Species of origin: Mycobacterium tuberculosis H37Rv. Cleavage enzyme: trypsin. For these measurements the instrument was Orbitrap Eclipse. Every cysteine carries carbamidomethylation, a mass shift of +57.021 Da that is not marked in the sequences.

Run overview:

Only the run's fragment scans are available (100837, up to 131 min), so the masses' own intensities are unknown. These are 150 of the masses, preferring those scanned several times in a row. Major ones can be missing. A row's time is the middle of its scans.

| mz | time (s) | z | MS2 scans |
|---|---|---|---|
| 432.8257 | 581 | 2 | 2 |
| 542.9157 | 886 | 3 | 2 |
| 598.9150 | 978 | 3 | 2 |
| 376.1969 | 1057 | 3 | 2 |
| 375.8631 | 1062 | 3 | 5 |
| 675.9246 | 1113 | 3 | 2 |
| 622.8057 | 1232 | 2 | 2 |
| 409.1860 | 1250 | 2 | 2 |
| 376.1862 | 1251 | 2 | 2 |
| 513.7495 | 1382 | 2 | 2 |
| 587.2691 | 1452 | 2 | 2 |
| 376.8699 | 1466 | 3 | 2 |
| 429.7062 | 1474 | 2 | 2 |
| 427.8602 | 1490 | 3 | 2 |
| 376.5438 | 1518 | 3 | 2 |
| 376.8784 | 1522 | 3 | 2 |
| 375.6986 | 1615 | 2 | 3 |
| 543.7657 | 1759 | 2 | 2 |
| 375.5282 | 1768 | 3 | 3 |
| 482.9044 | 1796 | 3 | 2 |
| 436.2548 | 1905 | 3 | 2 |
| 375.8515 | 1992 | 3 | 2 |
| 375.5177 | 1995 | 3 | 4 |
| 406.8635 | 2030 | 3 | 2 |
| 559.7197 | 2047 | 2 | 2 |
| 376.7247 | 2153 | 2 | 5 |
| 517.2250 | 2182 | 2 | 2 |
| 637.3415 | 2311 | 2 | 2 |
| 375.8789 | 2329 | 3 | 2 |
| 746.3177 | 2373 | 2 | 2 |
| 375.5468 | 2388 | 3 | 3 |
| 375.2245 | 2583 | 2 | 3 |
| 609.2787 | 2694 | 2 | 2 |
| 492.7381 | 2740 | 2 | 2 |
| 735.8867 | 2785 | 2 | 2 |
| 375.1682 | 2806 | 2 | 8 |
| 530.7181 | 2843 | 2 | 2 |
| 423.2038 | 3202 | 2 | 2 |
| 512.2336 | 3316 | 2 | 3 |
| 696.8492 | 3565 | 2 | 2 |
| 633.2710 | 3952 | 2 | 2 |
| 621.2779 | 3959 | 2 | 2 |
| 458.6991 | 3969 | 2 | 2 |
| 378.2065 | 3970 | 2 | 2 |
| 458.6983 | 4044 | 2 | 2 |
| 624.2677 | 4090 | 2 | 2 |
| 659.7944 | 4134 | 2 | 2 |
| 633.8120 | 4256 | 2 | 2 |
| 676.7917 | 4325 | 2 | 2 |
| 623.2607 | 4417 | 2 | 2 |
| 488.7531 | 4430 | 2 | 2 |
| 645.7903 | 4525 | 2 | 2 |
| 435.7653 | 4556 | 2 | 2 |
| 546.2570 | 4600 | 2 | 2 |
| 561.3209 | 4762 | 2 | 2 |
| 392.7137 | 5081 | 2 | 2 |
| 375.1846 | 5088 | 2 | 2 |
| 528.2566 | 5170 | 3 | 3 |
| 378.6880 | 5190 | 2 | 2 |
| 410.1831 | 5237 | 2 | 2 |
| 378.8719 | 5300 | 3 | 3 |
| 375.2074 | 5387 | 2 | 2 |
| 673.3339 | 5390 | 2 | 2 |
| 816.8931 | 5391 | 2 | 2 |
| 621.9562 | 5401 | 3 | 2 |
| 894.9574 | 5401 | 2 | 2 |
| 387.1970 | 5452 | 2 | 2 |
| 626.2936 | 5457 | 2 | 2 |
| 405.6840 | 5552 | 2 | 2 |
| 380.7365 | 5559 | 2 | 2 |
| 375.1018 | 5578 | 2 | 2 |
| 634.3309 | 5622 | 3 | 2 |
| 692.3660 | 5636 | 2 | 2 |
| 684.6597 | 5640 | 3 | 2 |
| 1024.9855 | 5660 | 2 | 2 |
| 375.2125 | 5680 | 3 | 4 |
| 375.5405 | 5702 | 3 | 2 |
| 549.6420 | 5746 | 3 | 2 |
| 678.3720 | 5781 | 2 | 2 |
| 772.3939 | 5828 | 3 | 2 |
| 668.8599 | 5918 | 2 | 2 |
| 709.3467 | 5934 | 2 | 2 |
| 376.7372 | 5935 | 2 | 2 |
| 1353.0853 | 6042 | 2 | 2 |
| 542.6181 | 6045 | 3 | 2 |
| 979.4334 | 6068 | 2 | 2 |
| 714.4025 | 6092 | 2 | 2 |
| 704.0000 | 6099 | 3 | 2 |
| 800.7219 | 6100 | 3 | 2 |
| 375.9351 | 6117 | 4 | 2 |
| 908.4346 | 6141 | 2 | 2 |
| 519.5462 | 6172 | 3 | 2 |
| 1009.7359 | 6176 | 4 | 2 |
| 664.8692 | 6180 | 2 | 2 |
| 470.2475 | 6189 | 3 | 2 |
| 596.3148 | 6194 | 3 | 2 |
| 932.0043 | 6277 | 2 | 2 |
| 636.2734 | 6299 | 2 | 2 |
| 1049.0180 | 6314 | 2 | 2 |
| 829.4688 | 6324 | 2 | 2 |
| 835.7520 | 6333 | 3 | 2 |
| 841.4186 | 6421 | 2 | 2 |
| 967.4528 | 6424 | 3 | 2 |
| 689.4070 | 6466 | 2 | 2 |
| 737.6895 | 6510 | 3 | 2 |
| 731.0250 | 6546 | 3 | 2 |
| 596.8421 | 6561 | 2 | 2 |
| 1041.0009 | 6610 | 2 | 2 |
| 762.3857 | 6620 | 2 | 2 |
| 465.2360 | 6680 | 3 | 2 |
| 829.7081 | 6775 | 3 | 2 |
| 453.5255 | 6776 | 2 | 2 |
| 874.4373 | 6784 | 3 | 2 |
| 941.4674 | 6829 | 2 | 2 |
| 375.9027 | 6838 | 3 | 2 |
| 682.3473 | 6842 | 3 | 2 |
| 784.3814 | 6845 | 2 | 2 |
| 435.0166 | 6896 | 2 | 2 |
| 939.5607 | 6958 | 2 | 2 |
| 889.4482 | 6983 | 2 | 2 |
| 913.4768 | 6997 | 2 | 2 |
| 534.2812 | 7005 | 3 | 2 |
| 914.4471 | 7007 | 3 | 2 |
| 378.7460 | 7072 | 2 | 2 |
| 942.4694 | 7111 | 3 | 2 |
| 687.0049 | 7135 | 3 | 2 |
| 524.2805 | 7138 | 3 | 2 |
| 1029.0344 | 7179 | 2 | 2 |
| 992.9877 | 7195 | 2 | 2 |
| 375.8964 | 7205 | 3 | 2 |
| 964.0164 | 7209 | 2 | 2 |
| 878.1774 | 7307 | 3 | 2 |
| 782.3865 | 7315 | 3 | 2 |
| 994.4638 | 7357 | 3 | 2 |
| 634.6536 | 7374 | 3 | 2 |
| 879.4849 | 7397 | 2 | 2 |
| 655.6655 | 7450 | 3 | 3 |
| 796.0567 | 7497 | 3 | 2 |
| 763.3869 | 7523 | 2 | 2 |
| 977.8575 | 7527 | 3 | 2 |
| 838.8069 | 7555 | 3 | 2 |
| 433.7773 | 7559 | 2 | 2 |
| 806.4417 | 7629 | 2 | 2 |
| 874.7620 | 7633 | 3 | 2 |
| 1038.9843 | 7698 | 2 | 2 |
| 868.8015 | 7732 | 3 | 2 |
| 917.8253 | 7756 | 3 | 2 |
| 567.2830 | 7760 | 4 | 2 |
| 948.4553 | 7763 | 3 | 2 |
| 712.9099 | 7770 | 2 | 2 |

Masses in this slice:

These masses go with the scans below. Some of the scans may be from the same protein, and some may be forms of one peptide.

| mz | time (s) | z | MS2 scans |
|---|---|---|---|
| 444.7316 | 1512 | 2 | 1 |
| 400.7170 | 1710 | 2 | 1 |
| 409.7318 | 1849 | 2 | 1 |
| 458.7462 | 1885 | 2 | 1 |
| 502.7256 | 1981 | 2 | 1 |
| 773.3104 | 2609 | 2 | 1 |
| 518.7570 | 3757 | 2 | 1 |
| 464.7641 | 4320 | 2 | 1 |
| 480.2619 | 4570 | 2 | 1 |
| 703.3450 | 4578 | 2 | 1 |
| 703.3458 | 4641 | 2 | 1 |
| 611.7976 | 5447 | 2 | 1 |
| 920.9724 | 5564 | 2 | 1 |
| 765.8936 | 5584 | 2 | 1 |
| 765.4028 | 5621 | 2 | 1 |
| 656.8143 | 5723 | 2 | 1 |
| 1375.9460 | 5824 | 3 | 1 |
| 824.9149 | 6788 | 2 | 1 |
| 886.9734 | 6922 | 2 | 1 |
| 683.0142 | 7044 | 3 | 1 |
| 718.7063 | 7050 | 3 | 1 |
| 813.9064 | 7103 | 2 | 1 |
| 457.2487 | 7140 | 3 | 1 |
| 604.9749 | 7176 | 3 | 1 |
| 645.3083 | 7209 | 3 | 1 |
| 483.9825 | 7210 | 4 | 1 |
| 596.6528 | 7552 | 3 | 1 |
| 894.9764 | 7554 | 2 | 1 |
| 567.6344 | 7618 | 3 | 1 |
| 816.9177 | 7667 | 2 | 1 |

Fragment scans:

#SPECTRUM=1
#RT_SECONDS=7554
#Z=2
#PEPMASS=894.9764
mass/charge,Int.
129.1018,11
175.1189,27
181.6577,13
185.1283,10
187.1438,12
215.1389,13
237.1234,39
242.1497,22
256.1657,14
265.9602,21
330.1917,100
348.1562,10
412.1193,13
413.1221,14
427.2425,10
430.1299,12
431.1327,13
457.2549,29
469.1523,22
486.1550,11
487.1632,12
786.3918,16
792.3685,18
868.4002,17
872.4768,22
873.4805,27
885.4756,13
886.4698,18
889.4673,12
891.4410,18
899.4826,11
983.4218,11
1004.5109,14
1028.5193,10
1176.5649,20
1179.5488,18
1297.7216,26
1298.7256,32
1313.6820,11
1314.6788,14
Peptide candidates:
1. LAAMAAVRDEVNTLSAR isolated at M+1, probability 90%
Peak labels: 175.1189 -> y1 | 185.1283 -> b2 | 256.1657 -> b3 | 885.4756 -> precursor-H2O^2+ | 889.4673 -> y8 | 899.4826 -> b9 | 1028.5193 -> b10 | 1313.6820 -> y12-NH3 | 1314.6788 -> y12-NH3 isotope

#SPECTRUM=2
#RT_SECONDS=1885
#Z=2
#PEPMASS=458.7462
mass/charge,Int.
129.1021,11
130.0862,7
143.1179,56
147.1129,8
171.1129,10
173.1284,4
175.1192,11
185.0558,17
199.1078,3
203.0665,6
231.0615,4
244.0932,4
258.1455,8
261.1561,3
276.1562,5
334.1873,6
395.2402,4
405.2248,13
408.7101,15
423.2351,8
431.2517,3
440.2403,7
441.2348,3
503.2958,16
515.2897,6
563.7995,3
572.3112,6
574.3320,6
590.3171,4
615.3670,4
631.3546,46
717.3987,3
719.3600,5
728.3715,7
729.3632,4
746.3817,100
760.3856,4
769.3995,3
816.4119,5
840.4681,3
Peptide candidates:
1. AVDGASQLR, probability 99%
Peak labels: 143.1179 -> a2 | 171.1129 -> b2 | 175.1192 -> y1 | 244.0932 -> DGA internal | 258.1455 -> a3 | 503.2958 -> y4 | 574.3320 -> y5 | 631.3546 -> y6 | 728.3715 -> y7-H2O | 746.3817 -> y7

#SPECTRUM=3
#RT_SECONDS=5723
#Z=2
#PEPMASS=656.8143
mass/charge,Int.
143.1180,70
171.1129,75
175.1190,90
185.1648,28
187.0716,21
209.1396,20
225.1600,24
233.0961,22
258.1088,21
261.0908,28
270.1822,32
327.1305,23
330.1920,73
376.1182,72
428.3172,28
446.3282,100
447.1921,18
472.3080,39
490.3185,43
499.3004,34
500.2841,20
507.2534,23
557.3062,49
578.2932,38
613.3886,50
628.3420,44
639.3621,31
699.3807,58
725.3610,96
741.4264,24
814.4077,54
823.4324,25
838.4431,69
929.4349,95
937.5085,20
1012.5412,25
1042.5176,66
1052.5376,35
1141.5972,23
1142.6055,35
Peptide candidates:
1. MEDVIFAGTSSR, probability 99%
Peak labels: 175.1190 -> y1 | 233.0961 -> a2 | 261.0908 -> b2 | 376.1182 -> b3 | 507.2534 -> y5 | 578.2932 -> y6 | 725.3610 -> y7 | 838.4431 -> y8 | 937.5085 -> y9 | 1052.5376 -> y10
Probable co-eluting peptide: VAVLDDAAGPLDR, 2+, precursor 656.35. Ions: 171.1129 -> b2 | 270.1822 -> b3 | 500.2841 -> y4 | 557.3062 -> y5 | 628.3420 -> y6 | 699.3807 -> y7 | 814.4077 -> y8 | 929.4349 -> y9 | 1042.5176 -> y10

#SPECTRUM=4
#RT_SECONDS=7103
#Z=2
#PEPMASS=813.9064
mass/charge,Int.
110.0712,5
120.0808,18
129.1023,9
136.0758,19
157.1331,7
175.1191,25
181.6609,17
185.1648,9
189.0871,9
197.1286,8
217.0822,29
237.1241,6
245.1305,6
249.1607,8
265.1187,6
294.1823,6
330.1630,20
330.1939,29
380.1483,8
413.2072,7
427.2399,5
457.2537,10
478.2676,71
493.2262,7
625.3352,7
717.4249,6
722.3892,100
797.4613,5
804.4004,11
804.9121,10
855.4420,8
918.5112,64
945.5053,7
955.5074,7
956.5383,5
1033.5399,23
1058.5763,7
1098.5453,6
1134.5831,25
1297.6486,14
Peptide candidates:
1. TDIYTDPVPFPSFK, probability 99%
Peak labels: 120.0808 -> immonium F | 129.1023 -> y1-H2O | 136.0758 -> immonium Y | 189.0871 -> a2 | 197.1286 -> PV internal | 217.0822 -> b2 | 237.1241 -> YT-CO internal | 245.1305 -> PF internal | 265.1187 -> YT internal | 294.1823 -> y2 | 330.1630 -> b3 | 380.1483 -> YTD internal | 413.2072 -> TDPV internal | 478.2676 -> y4 | 493.2262 -> b4 | 625.3352 -> y5 | 722.3892 -> y6 | 918.5112 -> y8 | 1033.5399 -> y9 | 1134.5831 -> y10 | 1297.6486 -> y11

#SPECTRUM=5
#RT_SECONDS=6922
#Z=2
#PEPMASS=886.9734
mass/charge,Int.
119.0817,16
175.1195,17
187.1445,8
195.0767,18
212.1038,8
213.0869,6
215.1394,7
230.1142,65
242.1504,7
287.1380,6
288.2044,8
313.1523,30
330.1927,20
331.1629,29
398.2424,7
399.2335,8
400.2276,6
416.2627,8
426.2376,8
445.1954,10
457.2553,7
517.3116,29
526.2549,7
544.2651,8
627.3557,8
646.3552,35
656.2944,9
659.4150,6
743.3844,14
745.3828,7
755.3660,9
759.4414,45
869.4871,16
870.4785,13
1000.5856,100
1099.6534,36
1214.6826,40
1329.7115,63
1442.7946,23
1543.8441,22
Peptide candidates:
1. TQTLDDVIQLETQLR, probability 99%
Peak labels: 175.1195 -> y1 | 187.1445 -> TL-CO internal | 212.1038 -> b2-H2O | 213.0869 -> b2-NH3 | 215.1394 -> TL internal | 230.1142 -> b2 | 242.1504 -> IQ internal | 288.2044 -> y2 | 313.1523 -> b3-H2O | 331.1629 -> b3 | 399.2335 -> y3-NH3 | 416.2627 -> y3 | 426.2376 -> b4-H2O | 445.1954 -> TLDD internal | 517.3116 -> y4 | 646.3552 -> y5 | 656.2944 -> b6-H2O | 755.3660 -> b7-H2O | 759.4414 -> y6 | 869.4871 -> y7-H2O | 870.4785 -> y7-NH3 | 1000.5856 -> y8 | 1099.6534 -> y9 | 1214.6826 -> y10 | 1329.7115 -> y11 | 1442.7946 -> y12 | 1543.8441 -> y13

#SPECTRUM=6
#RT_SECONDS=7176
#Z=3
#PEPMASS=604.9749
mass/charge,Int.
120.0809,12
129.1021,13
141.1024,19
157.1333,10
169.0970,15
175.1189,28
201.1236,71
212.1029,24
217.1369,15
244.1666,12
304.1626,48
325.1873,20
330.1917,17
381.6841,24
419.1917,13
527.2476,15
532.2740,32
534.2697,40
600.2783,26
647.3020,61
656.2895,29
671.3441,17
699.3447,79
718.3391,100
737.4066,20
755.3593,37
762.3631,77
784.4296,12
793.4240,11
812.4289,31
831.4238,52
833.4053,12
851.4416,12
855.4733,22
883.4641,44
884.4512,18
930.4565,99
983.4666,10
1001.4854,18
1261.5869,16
Peptide candidates:
1. ERGEQVIAPAPMPFDR, probability 99%
Peak labels: 120.0809 -> immonium F | 141.1024 -> AP-CO internal | 169.0970 -> AP internal | 175.1189 -> y1 | 381.6841 -> y6^2+ | 534.2697 -> y4 | 600.2783 -> b5 | 647.3020 -> y5-H2O | 671.3441 -> y12^2+ | 699.3447 -> b6 | 762.3631 -> y6 | 784.4296 -> a7 | 812.4289 -> b7 | 833.4053 -> y7 | 855.4733 -> a8 | 883.4641 -> b8 | 930.4565 -> y8 | 983.4666 -> y9-H2O | 1001.4854 -> y9
Probable co-eluting peptide: DIPNISDEVLADLDER, 3+, precursor 605.30. Ions: 304.1626 -> y2 | 419.1917 -> y3 | 532.2740 -> y4 | 718.3391 -> y6 | 755.3593 -> b7 | 831.4238 -> y7 | 1261.5869 -> y11

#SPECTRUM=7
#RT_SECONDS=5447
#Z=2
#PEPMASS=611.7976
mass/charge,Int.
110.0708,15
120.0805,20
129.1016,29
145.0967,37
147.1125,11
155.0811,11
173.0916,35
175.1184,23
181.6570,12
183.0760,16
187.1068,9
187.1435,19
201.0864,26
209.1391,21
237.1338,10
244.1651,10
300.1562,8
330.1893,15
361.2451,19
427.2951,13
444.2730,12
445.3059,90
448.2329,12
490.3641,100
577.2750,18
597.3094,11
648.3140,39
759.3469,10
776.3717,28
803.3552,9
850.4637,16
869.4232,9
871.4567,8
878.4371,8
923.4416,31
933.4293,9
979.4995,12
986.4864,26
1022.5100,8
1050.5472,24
Peptide candidates:
1. EAVFQAEAAMR, probability 99%
Peak labels: 120.0805 -> immonium F | 173.0916 -> a2 | 175.1184 -> y1 | 183.0760 -> b2-H2O | 201.0864 -> b2 | 300.1562 -> b3 | 448.2329 -> y4 | 577.2750 -> y5 | 648.3140 -> y6 | 759.3469 -> y7-NH3 | 776.3717 -> y7 | 923.4416 -> y8 | 1022.5100 -> y9

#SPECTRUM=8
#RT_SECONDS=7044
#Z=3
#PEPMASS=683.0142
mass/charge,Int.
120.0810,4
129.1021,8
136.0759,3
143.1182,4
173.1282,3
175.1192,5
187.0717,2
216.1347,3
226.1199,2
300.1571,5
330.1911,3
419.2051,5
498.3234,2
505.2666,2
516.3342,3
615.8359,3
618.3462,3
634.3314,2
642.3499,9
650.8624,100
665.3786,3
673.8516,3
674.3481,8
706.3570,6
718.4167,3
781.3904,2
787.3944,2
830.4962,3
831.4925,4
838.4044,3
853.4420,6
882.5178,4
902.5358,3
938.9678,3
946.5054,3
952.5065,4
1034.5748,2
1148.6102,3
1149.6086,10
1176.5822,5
Peptide candidates:
1. AVTVDGDLVGAGWVSGGSDRK isolated at M+1, probability 60%
2. something else, probability 40%
Peak labels: 129.1021 -> y1-H2O | 143.1182 -> a2 | 505.2666 -> y4 | 706.3570 -> y7 | 787.3944 -> y8-H2O | 838.4044 -> y17^2+ | 1176.5822 -> y12

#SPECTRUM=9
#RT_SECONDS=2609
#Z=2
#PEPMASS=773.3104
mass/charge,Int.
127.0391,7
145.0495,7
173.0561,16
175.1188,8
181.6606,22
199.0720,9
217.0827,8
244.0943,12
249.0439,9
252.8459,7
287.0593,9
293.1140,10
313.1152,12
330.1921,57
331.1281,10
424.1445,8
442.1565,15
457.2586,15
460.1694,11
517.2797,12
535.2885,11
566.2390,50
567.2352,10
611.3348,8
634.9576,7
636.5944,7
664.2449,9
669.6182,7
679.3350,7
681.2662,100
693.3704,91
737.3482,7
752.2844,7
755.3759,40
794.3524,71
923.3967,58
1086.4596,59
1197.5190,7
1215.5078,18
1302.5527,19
Peptide candidates:
1. DGASEYEIN[Deamidated]GSSCR, probability 99%
Peak labels: 173.0561 -> b2 | 175.1188 -> y1 | 199.0720 -> SE-H2O internal | 217.0827 -> SE internal | 244.0943 -> b3 | 293.1140 -> EY internal | 313.1152 -> b4-H2O | 331.1281 -> b4 | 442.1565 -> b5-H2O | 460.1694 -> b5 | 566.2390 -> y5 | 664.2449 -> y6-NH3 | 681.2662 -> y6 | 752.2844 -> b7 | 794.3524 -> y7 | 923.3967 -> y8 | 1086.4596 -> y9 | 1215.5078 -> y10 | 1302.5527 -> y11

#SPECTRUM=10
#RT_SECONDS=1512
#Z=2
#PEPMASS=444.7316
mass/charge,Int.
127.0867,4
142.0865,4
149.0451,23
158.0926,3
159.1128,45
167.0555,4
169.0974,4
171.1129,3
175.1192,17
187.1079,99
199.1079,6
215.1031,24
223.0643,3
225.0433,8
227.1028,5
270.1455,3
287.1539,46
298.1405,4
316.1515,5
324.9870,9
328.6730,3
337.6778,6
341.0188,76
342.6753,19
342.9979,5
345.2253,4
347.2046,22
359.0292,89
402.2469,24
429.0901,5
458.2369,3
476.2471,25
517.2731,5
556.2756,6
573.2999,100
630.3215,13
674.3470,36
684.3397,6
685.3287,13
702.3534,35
Peptide candidates:
1. SVQGDGGIR, probability 99%
Peak labels: 158.0926 -> y1-NH3 | 159.1128 -> a2 | 169.0974 -> b2-H2O | 175.1192 -> y1 | 187.1079 -> b2 | 298.1405 -> b3-NH3 | 342.6753 -> y7-H2O^2+ | 345.2253 -> y3 | 402.2469 -> y4 | 517.2731 -> y5 | 684.3397 -> y7-H2O | 685.3287 -> y7-NH3 | 702.3534 -> y7
Probable co-eluting peptide: DVTPEATR, 2+, precursor 444.73. Ions: 215.1031 -> b2 | 316.1515 -> b3 | 347.2046 -> y3 | 476.2471 -> y4 | 573.2999 -> y5 | 674.3470 -> y6

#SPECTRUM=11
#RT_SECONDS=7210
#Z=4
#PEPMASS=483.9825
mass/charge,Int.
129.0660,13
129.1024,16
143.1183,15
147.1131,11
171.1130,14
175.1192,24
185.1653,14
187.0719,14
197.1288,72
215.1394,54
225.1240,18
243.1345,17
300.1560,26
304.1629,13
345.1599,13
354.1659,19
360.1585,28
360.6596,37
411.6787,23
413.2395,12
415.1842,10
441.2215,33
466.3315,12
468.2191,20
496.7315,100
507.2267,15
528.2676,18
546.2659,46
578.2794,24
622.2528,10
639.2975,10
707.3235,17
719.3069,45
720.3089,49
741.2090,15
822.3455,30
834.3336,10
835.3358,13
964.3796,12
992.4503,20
Peptide candidates:
1. IGELDQGEVGLDEHHER, probability 99%
Peak labels: 143.1183 -> a2 | 171.1130 -> b2 | 175.1192 -> y1 | 187.0719 -> GE internal | 215.1394 -> EL-CO internal | 225.1240 -> EL-H2O internal | 243.1345 -> EL internal | 300.1560 -> b3 | 304.1629 -> y2 | 345.1599 -> y5-H2O^2+ | 354.1659 -> y5^2+ | 411.6787 -> y6^2+ | 413.2395 -> b4 | 415.1842 -> GELD internal | 441.2215 -> y3 | 468.2191 -> y7^2+ | 496.7315 -> y8^2+ | 528.2676 -> b5 | 546.2659 -> y9^2+ | 578.2794 -> y4 | 639.2975 -> y11^2+ | 707.3235 -> y5 | 822.3455 -> y6 | 992.4503 -> y8

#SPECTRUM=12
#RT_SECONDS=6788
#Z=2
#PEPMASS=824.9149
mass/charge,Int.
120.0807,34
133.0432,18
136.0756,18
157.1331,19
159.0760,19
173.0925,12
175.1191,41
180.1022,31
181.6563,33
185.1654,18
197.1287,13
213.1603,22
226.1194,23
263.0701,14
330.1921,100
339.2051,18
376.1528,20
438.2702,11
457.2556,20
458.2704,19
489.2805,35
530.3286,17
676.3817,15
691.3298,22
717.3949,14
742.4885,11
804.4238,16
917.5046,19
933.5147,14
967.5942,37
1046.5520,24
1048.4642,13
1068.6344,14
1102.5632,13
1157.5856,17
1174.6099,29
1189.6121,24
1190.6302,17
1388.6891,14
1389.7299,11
Peptide candidates:
1. LM[Oxidation]DVQELLSDSGIGR, probability 99%
Peak labels: 175.1191 -> y1 | 197.1287 -> b2-CH4SO | 376.1528 -> b3 | 489.2805 -> y5 | 691.3298 -> y7 | 804.4238 -> y8 | 917.5046 -> y9 | 1046.5520 -> y10 | 1157.5856 -> y11-NH3 | 1174.6099 -> y11 | 1388.6891 -> y13

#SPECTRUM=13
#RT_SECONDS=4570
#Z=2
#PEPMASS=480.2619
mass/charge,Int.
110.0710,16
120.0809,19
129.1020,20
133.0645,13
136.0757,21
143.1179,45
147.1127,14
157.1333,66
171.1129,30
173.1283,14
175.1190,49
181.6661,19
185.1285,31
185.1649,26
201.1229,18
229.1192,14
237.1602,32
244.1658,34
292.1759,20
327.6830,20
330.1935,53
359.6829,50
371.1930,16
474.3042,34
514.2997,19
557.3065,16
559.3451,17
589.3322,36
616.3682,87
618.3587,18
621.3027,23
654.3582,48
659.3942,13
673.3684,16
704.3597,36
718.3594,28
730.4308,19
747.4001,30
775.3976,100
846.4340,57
Peptide candidates:
1. LAADDLVSR, probability 99%
Peak labels: 157.1333 -> a2 | 175.1190 -> y1 | 185.1285 -> b2 | 371.1930 -> b4 | 474.3042 -> y4 | 589.3322 -> y5 | 704.3597 -> y6 | 775.3976 -> y7 | 846.4340 -> y8

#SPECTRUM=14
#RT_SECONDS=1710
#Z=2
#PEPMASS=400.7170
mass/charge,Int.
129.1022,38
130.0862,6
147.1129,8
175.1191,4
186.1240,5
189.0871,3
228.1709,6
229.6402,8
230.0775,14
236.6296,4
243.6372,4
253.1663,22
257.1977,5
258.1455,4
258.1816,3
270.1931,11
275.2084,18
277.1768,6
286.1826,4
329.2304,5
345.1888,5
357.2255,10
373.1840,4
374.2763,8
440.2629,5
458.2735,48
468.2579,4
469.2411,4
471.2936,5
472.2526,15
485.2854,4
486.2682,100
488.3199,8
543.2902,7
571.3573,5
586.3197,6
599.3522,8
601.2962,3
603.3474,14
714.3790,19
Peptide candidates:
1. SGLAPAER, probability 90%
Peak labels: 175.1191 -> y1 | 236.6296 -> y4^2+ | 258.1455 -> b3 | 472.2526 -> y4 | 543.2902 -> y5
Probable co-eluting peptide: LRSEIDNVKK, 3+, precursor 401.23. Ions: 147.1129 -> y1 | 270.1931 -> b2 | 275.2084 -> y2 | 357.2255 -> b3 | 374.2763 -> y3 | 486.2682 -> b4 | 488.3199 -> y4 | 599.3522 -> b5 | 603.3474 -> y5 | 714.3790 -> b6

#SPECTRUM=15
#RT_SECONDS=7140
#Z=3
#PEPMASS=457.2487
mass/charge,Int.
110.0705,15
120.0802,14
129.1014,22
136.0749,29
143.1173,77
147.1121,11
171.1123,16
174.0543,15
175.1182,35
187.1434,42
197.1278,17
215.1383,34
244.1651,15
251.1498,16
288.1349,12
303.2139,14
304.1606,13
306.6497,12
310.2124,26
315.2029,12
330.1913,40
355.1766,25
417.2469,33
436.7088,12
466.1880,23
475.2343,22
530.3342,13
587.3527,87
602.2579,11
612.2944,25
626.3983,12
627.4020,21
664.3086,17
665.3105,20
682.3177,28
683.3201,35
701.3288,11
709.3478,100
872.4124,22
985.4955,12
Peptide candidates:
1. AVLTLYPHCAPK, probability 99%
Peak labels: 110.0705 -> immonium H | 129.1014 -> y1-H2O | 136.0749 -> immonium Y | 143.1173 -> a2 | 147.1121 -> y1 | 171.1123 -> b2 | 187.1434 -> LT-CO internal | 197.1278 -> LT-H2O internal | 215.1383 -> LT internal | 244.1651 -> y2 | 306.6497 -> y5^2+ | 315.2029 -> y3 | 355.1766 -> y6^2+ | 436.7088 -> y7^2+ | 466.1880 -> PHCA internal | 475.2343 -> y4 | 612.2944 -> y5 | 709.3478 -> y6 | 872.4124 -> y7 | 985.4955 -> y8
Probable co-eluting peptide: HLGTESGVGLLER, 3+, precursor 456.58. Ions: 175.1182 -> y1 | 251.1498 -> b2 | 304.1606 -> y2 | 417.2469 -> y3 | 530.3342 -> y4 | 587.3527 -> y5 | 682.3177 -> b7

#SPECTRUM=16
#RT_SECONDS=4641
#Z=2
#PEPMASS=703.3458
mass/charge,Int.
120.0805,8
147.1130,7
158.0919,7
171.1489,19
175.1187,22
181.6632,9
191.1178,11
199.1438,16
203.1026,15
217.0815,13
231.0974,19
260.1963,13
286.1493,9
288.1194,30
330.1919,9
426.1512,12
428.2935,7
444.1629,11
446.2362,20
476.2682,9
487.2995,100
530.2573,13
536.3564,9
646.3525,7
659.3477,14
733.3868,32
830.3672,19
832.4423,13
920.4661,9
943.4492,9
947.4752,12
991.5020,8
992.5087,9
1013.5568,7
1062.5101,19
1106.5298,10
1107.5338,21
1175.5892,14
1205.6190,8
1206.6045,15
Peptide candidates:
1. TELDDVSSLPSSR, probability 99%
Peak labels: 158.0919 -> y1-NH3 | 175.1187 -> y1 | 203.1026 -> a2 | 231.0974 -> b2 | 446.2362 -> y4 | 646.3525 -> y6 | 733.3868 -> y7 | 947.4752 -> y9 | 1062.5101 -> y10 | 1175.5892 -> y11

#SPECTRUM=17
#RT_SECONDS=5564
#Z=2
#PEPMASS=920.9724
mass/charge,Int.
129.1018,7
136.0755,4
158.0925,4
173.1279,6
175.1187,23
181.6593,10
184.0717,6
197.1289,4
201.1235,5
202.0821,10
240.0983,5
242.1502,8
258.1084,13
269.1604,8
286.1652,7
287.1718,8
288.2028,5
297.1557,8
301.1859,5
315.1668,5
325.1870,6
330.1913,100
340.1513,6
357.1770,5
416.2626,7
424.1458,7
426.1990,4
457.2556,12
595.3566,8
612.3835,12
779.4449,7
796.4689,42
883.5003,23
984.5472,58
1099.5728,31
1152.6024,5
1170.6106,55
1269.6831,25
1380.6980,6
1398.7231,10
Peptide candidates:
1. GGSLQEVADTSPSPVGAIR, probability 99%
Peak labels: 158.0925 -> y1-NH3 | 173.1279 -> SL-CO internal | 175.1187 -> y1 | 184.0717 -> b3-H2O | 197.1289 -> PV internal | 201.1235 -> SL internal | 202.0821 -> b3 | 240.0983 -> QE-H2O internal | 242.1502 -> LQ internal | 258.1084 -> QE internal | 287.1718 -> a4 | 288.2028 -> y2 | 297.1557 -> b4-H2O | 315.1668 -> b4 | 325.1870 -> PVGA internal | 357.1770 -> QEV internal | 416.2626 -> y4 | 426.1990 -> b5-NH3 | 595.3566 -> y6-NH3 | 612.3835 -> y6 | 779.4449 -> y8-NH3 | 796.4689 -> y8 | 883.5003 -> y9 | 984.5472 -> y10 | 1099.5728 -> y11 | 1152.6024 -> y12-H2O | 1170.6106 -> y12 | 1269.6831 -> y13 | 1398.7231 -> y14

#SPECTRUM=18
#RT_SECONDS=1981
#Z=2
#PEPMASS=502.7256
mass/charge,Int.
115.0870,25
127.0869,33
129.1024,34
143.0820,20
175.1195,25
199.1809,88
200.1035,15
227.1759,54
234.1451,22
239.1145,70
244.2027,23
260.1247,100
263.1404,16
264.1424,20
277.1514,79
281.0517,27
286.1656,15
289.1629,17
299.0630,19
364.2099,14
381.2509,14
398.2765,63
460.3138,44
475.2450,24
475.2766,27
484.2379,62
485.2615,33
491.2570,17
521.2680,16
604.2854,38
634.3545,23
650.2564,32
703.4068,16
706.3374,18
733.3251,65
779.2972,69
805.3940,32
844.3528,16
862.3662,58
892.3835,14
Peptide candidates:
1. AAEEEWNR, probability 99%
Peak labels: 115.0870 -> a2 | 143.0820 -> b2 | 175.1195 -> y1 | 289.1629 -> y2 | 475.2450 -> y3 | 604.2854 -> y4 | 733.3251 -> y5 | 862.3662 -> y6

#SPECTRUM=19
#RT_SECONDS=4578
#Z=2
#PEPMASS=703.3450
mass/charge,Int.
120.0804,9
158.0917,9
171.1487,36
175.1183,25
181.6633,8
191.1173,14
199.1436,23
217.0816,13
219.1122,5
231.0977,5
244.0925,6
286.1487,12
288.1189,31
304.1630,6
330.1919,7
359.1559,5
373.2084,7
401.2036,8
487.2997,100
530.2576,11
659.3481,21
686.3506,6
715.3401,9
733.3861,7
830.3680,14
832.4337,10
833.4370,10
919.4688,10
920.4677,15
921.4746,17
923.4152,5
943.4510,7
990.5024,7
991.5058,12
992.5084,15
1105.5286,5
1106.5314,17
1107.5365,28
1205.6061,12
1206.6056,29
The same precursor as scan 16. Shared peaks include that scan's b2, y1 and y7.
Peptide candidates:
1. TELDDVSSLPSSR, probability 90%
Peak labels: 158.0917 -> y1-NH3 | 175.1183 -> y1 | 231.0977 -> b2 | 733.3861 -> y7
Probable co-eluting peptide: AFDQIDNAPEER, 2+, precursor 702.82. Ions: 219.1122 -> b2 | 304.1630 -> y2 | 530.2576 -> y4 | 715.3401 -> y6 | 830.3680 -> y7 | 943.4510 -> y8

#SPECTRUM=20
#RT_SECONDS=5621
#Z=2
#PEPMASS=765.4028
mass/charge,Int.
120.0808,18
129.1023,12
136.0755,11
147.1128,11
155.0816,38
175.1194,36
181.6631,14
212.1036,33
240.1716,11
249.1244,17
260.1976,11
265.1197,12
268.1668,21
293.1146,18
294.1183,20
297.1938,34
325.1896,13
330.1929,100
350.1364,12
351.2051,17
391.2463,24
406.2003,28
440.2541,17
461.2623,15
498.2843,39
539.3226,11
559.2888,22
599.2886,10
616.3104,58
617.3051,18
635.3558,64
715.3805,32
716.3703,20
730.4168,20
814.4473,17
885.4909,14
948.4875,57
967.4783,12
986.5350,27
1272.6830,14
Peptide candidates:
1. FEPGITAVVGPNGSGK, probability 90%
Peak labels: 120.0808 -> immonium F | 129.1023 -> y1-H2O | 147.1128 -> y1 | 249.1244 -> a2 | 268.1668 -> PGI internal | 440.2541 -> PGITA internal | 539.3226 -> PGITAV internal | 559.2888 -> y6 | 599.2886 -> y7-NH3 | 616.3104 -> y7 | 715.3805 -> y8 | 716.3703 -> b7 | 814.4473 -> y9 | 885.4909 -> y10 | 986.5350 -> y11

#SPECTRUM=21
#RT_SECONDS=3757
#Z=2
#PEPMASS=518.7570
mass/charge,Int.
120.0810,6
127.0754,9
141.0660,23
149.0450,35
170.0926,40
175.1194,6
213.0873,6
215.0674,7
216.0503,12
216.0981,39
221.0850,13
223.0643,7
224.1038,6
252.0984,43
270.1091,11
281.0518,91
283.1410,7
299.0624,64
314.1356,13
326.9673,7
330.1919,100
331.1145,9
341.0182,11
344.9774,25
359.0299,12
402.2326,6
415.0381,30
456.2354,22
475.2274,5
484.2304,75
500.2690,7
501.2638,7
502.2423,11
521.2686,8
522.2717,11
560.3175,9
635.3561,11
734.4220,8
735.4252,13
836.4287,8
Peptide candidates:
1. AEFETVQGR, probability 90%
Peak labels: 120.0810 -> immonium F | 175.1194 -> y1 | 560.3175 -> y5 | 836.4287 -> y7

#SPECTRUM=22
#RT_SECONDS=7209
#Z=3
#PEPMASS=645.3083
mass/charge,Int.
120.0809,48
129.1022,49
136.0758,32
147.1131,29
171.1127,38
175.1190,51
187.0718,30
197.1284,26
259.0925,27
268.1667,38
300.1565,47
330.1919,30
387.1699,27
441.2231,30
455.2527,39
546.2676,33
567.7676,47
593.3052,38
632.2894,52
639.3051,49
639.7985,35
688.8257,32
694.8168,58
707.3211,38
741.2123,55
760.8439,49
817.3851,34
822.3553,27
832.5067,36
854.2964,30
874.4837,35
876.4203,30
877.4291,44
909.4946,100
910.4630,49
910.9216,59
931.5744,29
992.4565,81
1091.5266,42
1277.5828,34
Peptide candidates:
1. IGELDQGEVGLDEHHER isolated at M+1, probability 99%
Peak labels: 171.1127 -> b2 | 175.1190 -> y1 | 300.1565 -> b3 | 441.2231 -> y3 | 546.2676 -> y9^2+ | 639.3051 -> y11^2+ | 694.8168 -> y12-NH3^2+ | 707.3211 -> y5 | 760.8439 -> y13^2+ | 817.3851 -> y14^2+ | 822.3553 -> y6 | 992.4565 -> y8 | 1091.5266 -> y9 | 1277.5828 -> y11

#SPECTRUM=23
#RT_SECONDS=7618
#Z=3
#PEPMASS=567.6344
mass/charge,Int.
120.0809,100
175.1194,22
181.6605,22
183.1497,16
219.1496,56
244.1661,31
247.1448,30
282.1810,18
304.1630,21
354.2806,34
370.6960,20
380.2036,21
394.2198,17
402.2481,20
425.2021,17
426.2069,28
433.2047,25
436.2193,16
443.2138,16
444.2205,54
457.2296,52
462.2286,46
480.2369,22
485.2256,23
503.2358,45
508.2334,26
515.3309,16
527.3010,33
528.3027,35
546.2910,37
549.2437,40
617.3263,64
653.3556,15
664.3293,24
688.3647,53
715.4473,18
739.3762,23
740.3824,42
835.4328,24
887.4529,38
Peptide candidates:
1. VNPLALEEFAALEER, probability 99%
Peak labels: 120.0809 -> immonium F | 175.1194 -> y1 | 282.1810 -> PLA internal | 304.1630 -> y2 | 433.2047 -> y3 | 443.2138 -> ALEE internal | 546.2910 -> y4 | 617.3263 -> y5 | 653.3556 -> PLALEE internal | 688.3647 -> y6 | 835.4328 -> y7

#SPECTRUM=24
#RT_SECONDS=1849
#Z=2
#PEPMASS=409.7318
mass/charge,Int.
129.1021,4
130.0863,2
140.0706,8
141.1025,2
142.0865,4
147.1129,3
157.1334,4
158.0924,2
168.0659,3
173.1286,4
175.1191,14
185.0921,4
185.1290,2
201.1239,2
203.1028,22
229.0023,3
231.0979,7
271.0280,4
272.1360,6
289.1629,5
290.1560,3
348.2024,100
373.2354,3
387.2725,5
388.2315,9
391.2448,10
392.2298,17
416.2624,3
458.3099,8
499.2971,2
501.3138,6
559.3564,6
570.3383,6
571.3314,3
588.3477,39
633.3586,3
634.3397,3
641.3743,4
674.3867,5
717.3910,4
Peptide candidates:
1. LAAM[Oxidation]AAVR, probability 80%
2. LACSLVR, probability 10%
Different peptides fit this precursor.
Peak labels under the best match: 157.1334 -> a2 | 158.0924 -> y1-NH3 | 175.1191 -> y1 | 185.1290 -> b2 | 416.2624 -> y4 | 499.2971 -> y5-CH4SO | 570.3383 -> y6-CH4SO | 634.3397 -> y6 | 641.3743 -> y7-CH4SO

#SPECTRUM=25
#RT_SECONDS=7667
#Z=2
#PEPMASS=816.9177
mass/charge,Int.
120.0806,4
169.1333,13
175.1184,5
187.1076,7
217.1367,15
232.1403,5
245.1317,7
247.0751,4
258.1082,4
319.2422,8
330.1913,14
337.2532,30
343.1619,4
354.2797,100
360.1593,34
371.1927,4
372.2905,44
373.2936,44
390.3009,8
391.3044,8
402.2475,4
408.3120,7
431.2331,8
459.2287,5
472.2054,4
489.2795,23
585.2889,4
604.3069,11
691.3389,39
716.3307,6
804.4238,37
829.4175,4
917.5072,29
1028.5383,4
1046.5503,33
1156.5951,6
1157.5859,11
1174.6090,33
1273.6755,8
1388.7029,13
Against scan 12, this peptide measures about 15.99 Da lighter. Recurring here: that scan's y1, y5, y7, y8, y9, y10, y11 and y13. Moved by the same mass: that scan's b3 to 360.1593.
Peptide candidates:
1. LMDVQELLSDSGIGR, probability 99%
Peak labels: 175.1184 -> y1 | 217.1367 -> a2 | 232.1403 -> y2 | 245.1317 -> b2 | 247.0751 -> MD internal | 258.1082 -> QE internal | 343.1619 -> DVQ internal | 360.1593 -> b3 | 371.1927 -> QEL internal | 402.2475 -> y4 | 431.2331 -> a4 | 459.2287 -> b4 | 472.2054 -> DVQE internal | 489.2795 -> y5 | 604.3069 -> y6 | 691.3389 -> y7 | 716.3307 -> b6 | 804.4238 -> y8 | 829.4175 -> b7 | 917.5072 -> y9 | 1028.5383 -> y10-H2O | 1046.5503 -> y10 | 1156.5951 -> y11-H2O | 1157.5859 -> y11-NH3 | 1174.6090 -> y11 | 1273.6755 -> y12 | 1388.7029 -> y13

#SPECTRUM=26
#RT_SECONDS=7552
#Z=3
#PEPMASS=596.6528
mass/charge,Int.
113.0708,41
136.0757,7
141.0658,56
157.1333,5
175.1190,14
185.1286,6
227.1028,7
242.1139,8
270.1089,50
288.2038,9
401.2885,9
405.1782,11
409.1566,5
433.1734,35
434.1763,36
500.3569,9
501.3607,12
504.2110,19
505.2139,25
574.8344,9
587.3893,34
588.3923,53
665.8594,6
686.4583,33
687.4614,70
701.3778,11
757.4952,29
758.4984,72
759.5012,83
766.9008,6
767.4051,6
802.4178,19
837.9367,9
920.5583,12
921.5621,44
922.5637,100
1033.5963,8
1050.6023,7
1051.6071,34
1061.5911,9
Peptide candidates:
1. LAAMAAVRDEVNTLSAR, probability 90%
Peak labels: 157.1333 -> a2 | 175.1190 -> y1 | 185.1286 -> b2 | 665.8594 -> y12^2+ | 701.3778 -> y13^2+ | 766.9008 -> y14^2+ | 767.4051 -> y14^2+ isotope | 802.4178 -> y15^2+ | 837.9367 -> y16^2+

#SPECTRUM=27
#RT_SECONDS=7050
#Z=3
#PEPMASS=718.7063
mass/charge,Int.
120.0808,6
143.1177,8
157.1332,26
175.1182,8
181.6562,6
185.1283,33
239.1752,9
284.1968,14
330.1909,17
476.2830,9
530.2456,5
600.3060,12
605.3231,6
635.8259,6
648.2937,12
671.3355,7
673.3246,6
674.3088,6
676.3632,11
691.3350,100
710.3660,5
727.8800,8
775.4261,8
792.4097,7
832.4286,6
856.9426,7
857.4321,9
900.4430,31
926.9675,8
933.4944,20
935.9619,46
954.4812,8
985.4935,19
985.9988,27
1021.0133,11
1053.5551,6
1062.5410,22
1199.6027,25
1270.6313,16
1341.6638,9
Peptide candidates:
1. LAVASEELAAHESAVAELSTR, probability 99%
Peak labels: 157.1332 -> a2 | 175.1182 -> y1 | 185.1283 -> b2 | 284.1968 -> b3 | 476.2830 -> y4 | 600.3060 -> y11^2+ | 605.3231 -> y5 | 635.8259 -> y12^2+ | 671.3355 -> y13^2+ | 676.3632 -> y6 | 727.8800 -> y14^2+ | 775.4261 -> y7 | 792.4097 -> y15^2+ | 856.9426 -> y16^2+ | 900.4430 -> y17^2+ | 926.9675 -> y18-H2O^2+ | 933.4944 -> y9 | 935.9619 -> y18^2+ | 985.4935 -> y19^2+ | 985.9988 -> y19^2+ isotope | 1021.0133 -> y20^2+ | 1062.5410 -> y10 | 1199.6027 -> y11 | 1270.6313 -> y12 | 1341.6638 -> y13

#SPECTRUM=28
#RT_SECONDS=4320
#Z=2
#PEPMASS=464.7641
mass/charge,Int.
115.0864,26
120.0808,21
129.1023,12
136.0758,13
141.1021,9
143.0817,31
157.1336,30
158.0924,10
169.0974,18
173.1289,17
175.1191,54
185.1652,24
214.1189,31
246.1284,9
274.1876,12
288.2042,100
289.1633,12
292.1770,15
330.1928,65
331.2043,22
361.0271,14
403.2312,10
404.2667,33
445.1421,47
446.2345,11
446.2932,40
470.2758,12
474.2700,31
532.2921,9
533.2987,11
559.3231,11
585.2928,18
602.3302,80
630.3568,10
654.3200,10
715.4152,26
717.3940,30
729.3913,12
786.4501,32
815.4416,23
Peptide candidates:
1. AAAIQADLR, probability 99%
Peak labels: 115.0864 -> a2 | 143.0817 -> b2 | 158.0924 -> y1-NH3 | 175.1191 -> y1 | 214.1189 -> b3 | 288.2042 -> y2 | 403.2312 -> y3 | 474.2700 -> y4 | 585.2928 -> y5-NH3 | 602.3302 -> y5 | 715.4152 -> y6 | 786.4501 -> y7

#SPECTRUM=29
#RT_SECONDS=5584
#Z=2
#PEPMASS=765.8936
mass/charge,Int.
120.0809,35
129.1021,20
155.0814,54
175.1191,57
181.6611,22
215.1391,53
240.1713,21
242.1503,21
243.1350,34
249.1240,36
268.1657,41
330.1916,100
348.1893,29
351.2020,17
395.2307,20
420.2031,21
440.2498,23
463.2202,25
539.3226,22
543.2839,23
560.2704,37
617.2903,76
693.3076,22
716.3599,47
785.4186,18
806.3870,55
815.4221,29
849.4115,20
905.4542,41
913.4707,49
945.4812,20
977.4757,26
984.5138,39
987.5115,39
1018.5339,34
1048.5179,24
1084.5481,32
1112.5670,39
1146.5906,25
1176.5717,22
Compared with scan 20, this peptide measures about 0.98 Da heavier. Shared peaks include scan 20's b7. Shifted by that mass: scan 20's y6 to 560.2704, y7 to 617.2903, y11 to 987.5115.
Peptide candidates:
1. FEPGITAVVGPN[Deamidated]GSGK, probability 90%
Peak labels: 120.0809 -> immonium F | 129.1021 -> y1-H2O | 249.1240 -> a2 | 268.1657 -> PGI internal | 348.1893 -> y4 | 440.2498 -> PGITA internal | 463.2202 -> y5 | 539.3226 -> PGITAV internal | 560.2704 -> y6 | 617.2903 -> y7 | 716.3599 -> b7 | 815.4221 -> b8 | 987.5115 -> y11

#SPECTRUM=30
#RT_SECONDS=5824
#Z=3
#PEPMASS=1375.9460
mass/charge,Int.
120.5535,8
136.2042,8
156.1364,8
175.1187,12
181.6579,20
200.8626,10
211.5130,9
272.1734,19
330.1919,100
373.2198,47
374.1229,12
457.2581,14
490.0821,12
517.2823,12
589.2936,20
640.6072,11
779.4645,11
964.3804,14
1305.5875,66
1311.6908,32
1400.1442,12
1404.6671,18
Peptide candidates: no reliable match

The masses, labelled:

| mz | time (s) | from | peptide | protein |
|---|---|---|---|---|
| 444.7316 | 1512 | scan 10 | SVQGDGGIR | mviN |
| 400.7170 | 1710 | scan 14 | SGLAPAER | mviN |
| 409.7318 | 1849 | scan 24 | LAAM[Oxidation]AAVR (uncertain) | smc, if the peptide is right |
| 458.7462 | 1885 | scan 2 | AVDGASQLR | smc |
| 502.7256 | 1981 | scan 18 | AAEEEWNR | smc |
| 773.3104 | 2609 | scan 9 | DGASEYEIN[Deamidated]GSSCR | smc |
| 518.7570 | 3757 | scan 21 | AEFETVQGR | smc |
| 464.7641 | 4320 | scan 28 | AAAIQADLR | smc |
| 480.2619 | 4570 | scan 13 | LAADDLVSR | smc |
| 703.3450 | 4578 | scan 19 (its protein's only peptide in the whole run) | TELDDVSSLPSSR | S-adenosyl-L-methionine-dependent methyltransferase (A0A045HS11) (rests on one peptide) |
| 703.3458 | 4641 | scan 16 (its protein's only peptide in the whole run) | TELDDVSSLPSSR | S-adenosyl-L-methionine-dependent methyltransferase (A0A045HS11) (rests on one peptide) |
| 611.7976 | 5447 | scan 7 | EAVFQAEAAMR | smc |
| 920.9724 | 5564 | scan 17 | GGSLQEVADTSPSPVGAIR | mviN |
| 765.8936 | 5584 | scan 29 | FEPGITAVVGPN[Deamidated]GSGK | smc |
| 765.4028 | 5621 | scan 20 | FEPGITAVVGPNGSGK | smc |
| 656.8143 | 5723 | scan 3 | MEDVIFAGTSSR | smc |
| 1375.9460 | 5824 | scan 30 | not assigned | - |
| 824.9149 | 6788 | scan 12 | LM[Oxidation]DVQELLSDSGIGR | smc |
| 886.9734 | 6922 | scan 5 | TQTLDDVIQLETQLR | smc |
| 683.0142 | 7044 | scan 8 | AVTVDGDLVGAGWVSGGSDRK isolated at M+1 (uncertain) | smc, if the peptide is right |
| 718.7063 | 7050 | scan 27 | LAVASEELAAHESAVAELSTR | smc |
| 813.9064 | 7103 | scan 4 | TDIYTDPVPFPSFK | mviN |
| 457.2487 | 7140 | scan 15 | AVLTLYPHCAPK | Conserved hypothetical proline and threonine rich protein (O07239) |
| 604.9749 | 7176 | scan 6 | ERGEQVIAPAPMPFDR | smc |
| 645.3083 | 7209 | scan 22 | IGELDQGEVGLDEHHER isolated at M+1 | smc |
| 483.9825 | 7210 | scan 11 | IGELDQGEVGLDEHHER | smc |
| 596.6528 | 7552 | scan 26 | LAAMAAVRDEVNTLSAR | smc |
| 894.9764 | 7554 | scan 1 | LAAMAAVRDEVNTLSAR isolated at M+1 | smc |
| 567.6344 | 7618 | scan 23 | VNPLALEEFAALEER | smc |
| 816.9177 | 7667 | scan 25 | LMDVQELLSDSGIGR | smc |

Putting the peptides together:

- Scans 1, 2, 3, 5, 6, 7, 9, 11, 12, 13, 18, 20, 21, 22, 23, 25, 26, 27, 28 and 29: 16 peptides of Chromosome partition protein Smc (smc, P9WGF3). These scans cover residues 22-37, 61-72, 107-135, 215-223, 229-237, 242-252, 262-282, 432-457, 732-739, 752-766, 865-873, 884-900, 965-980 and 1000-1014 of its 1205 residues. Scans 8 and 24 may belong here too.
- Scans 4, 10, 14 and 17: 4 peptides of Probable peptidoglycan biosynthesis protein MviN (mviN, P9WJK3). These scans cover residues 792-810, 886-893, 920-928 and 1072-1085 of its 1184 residues.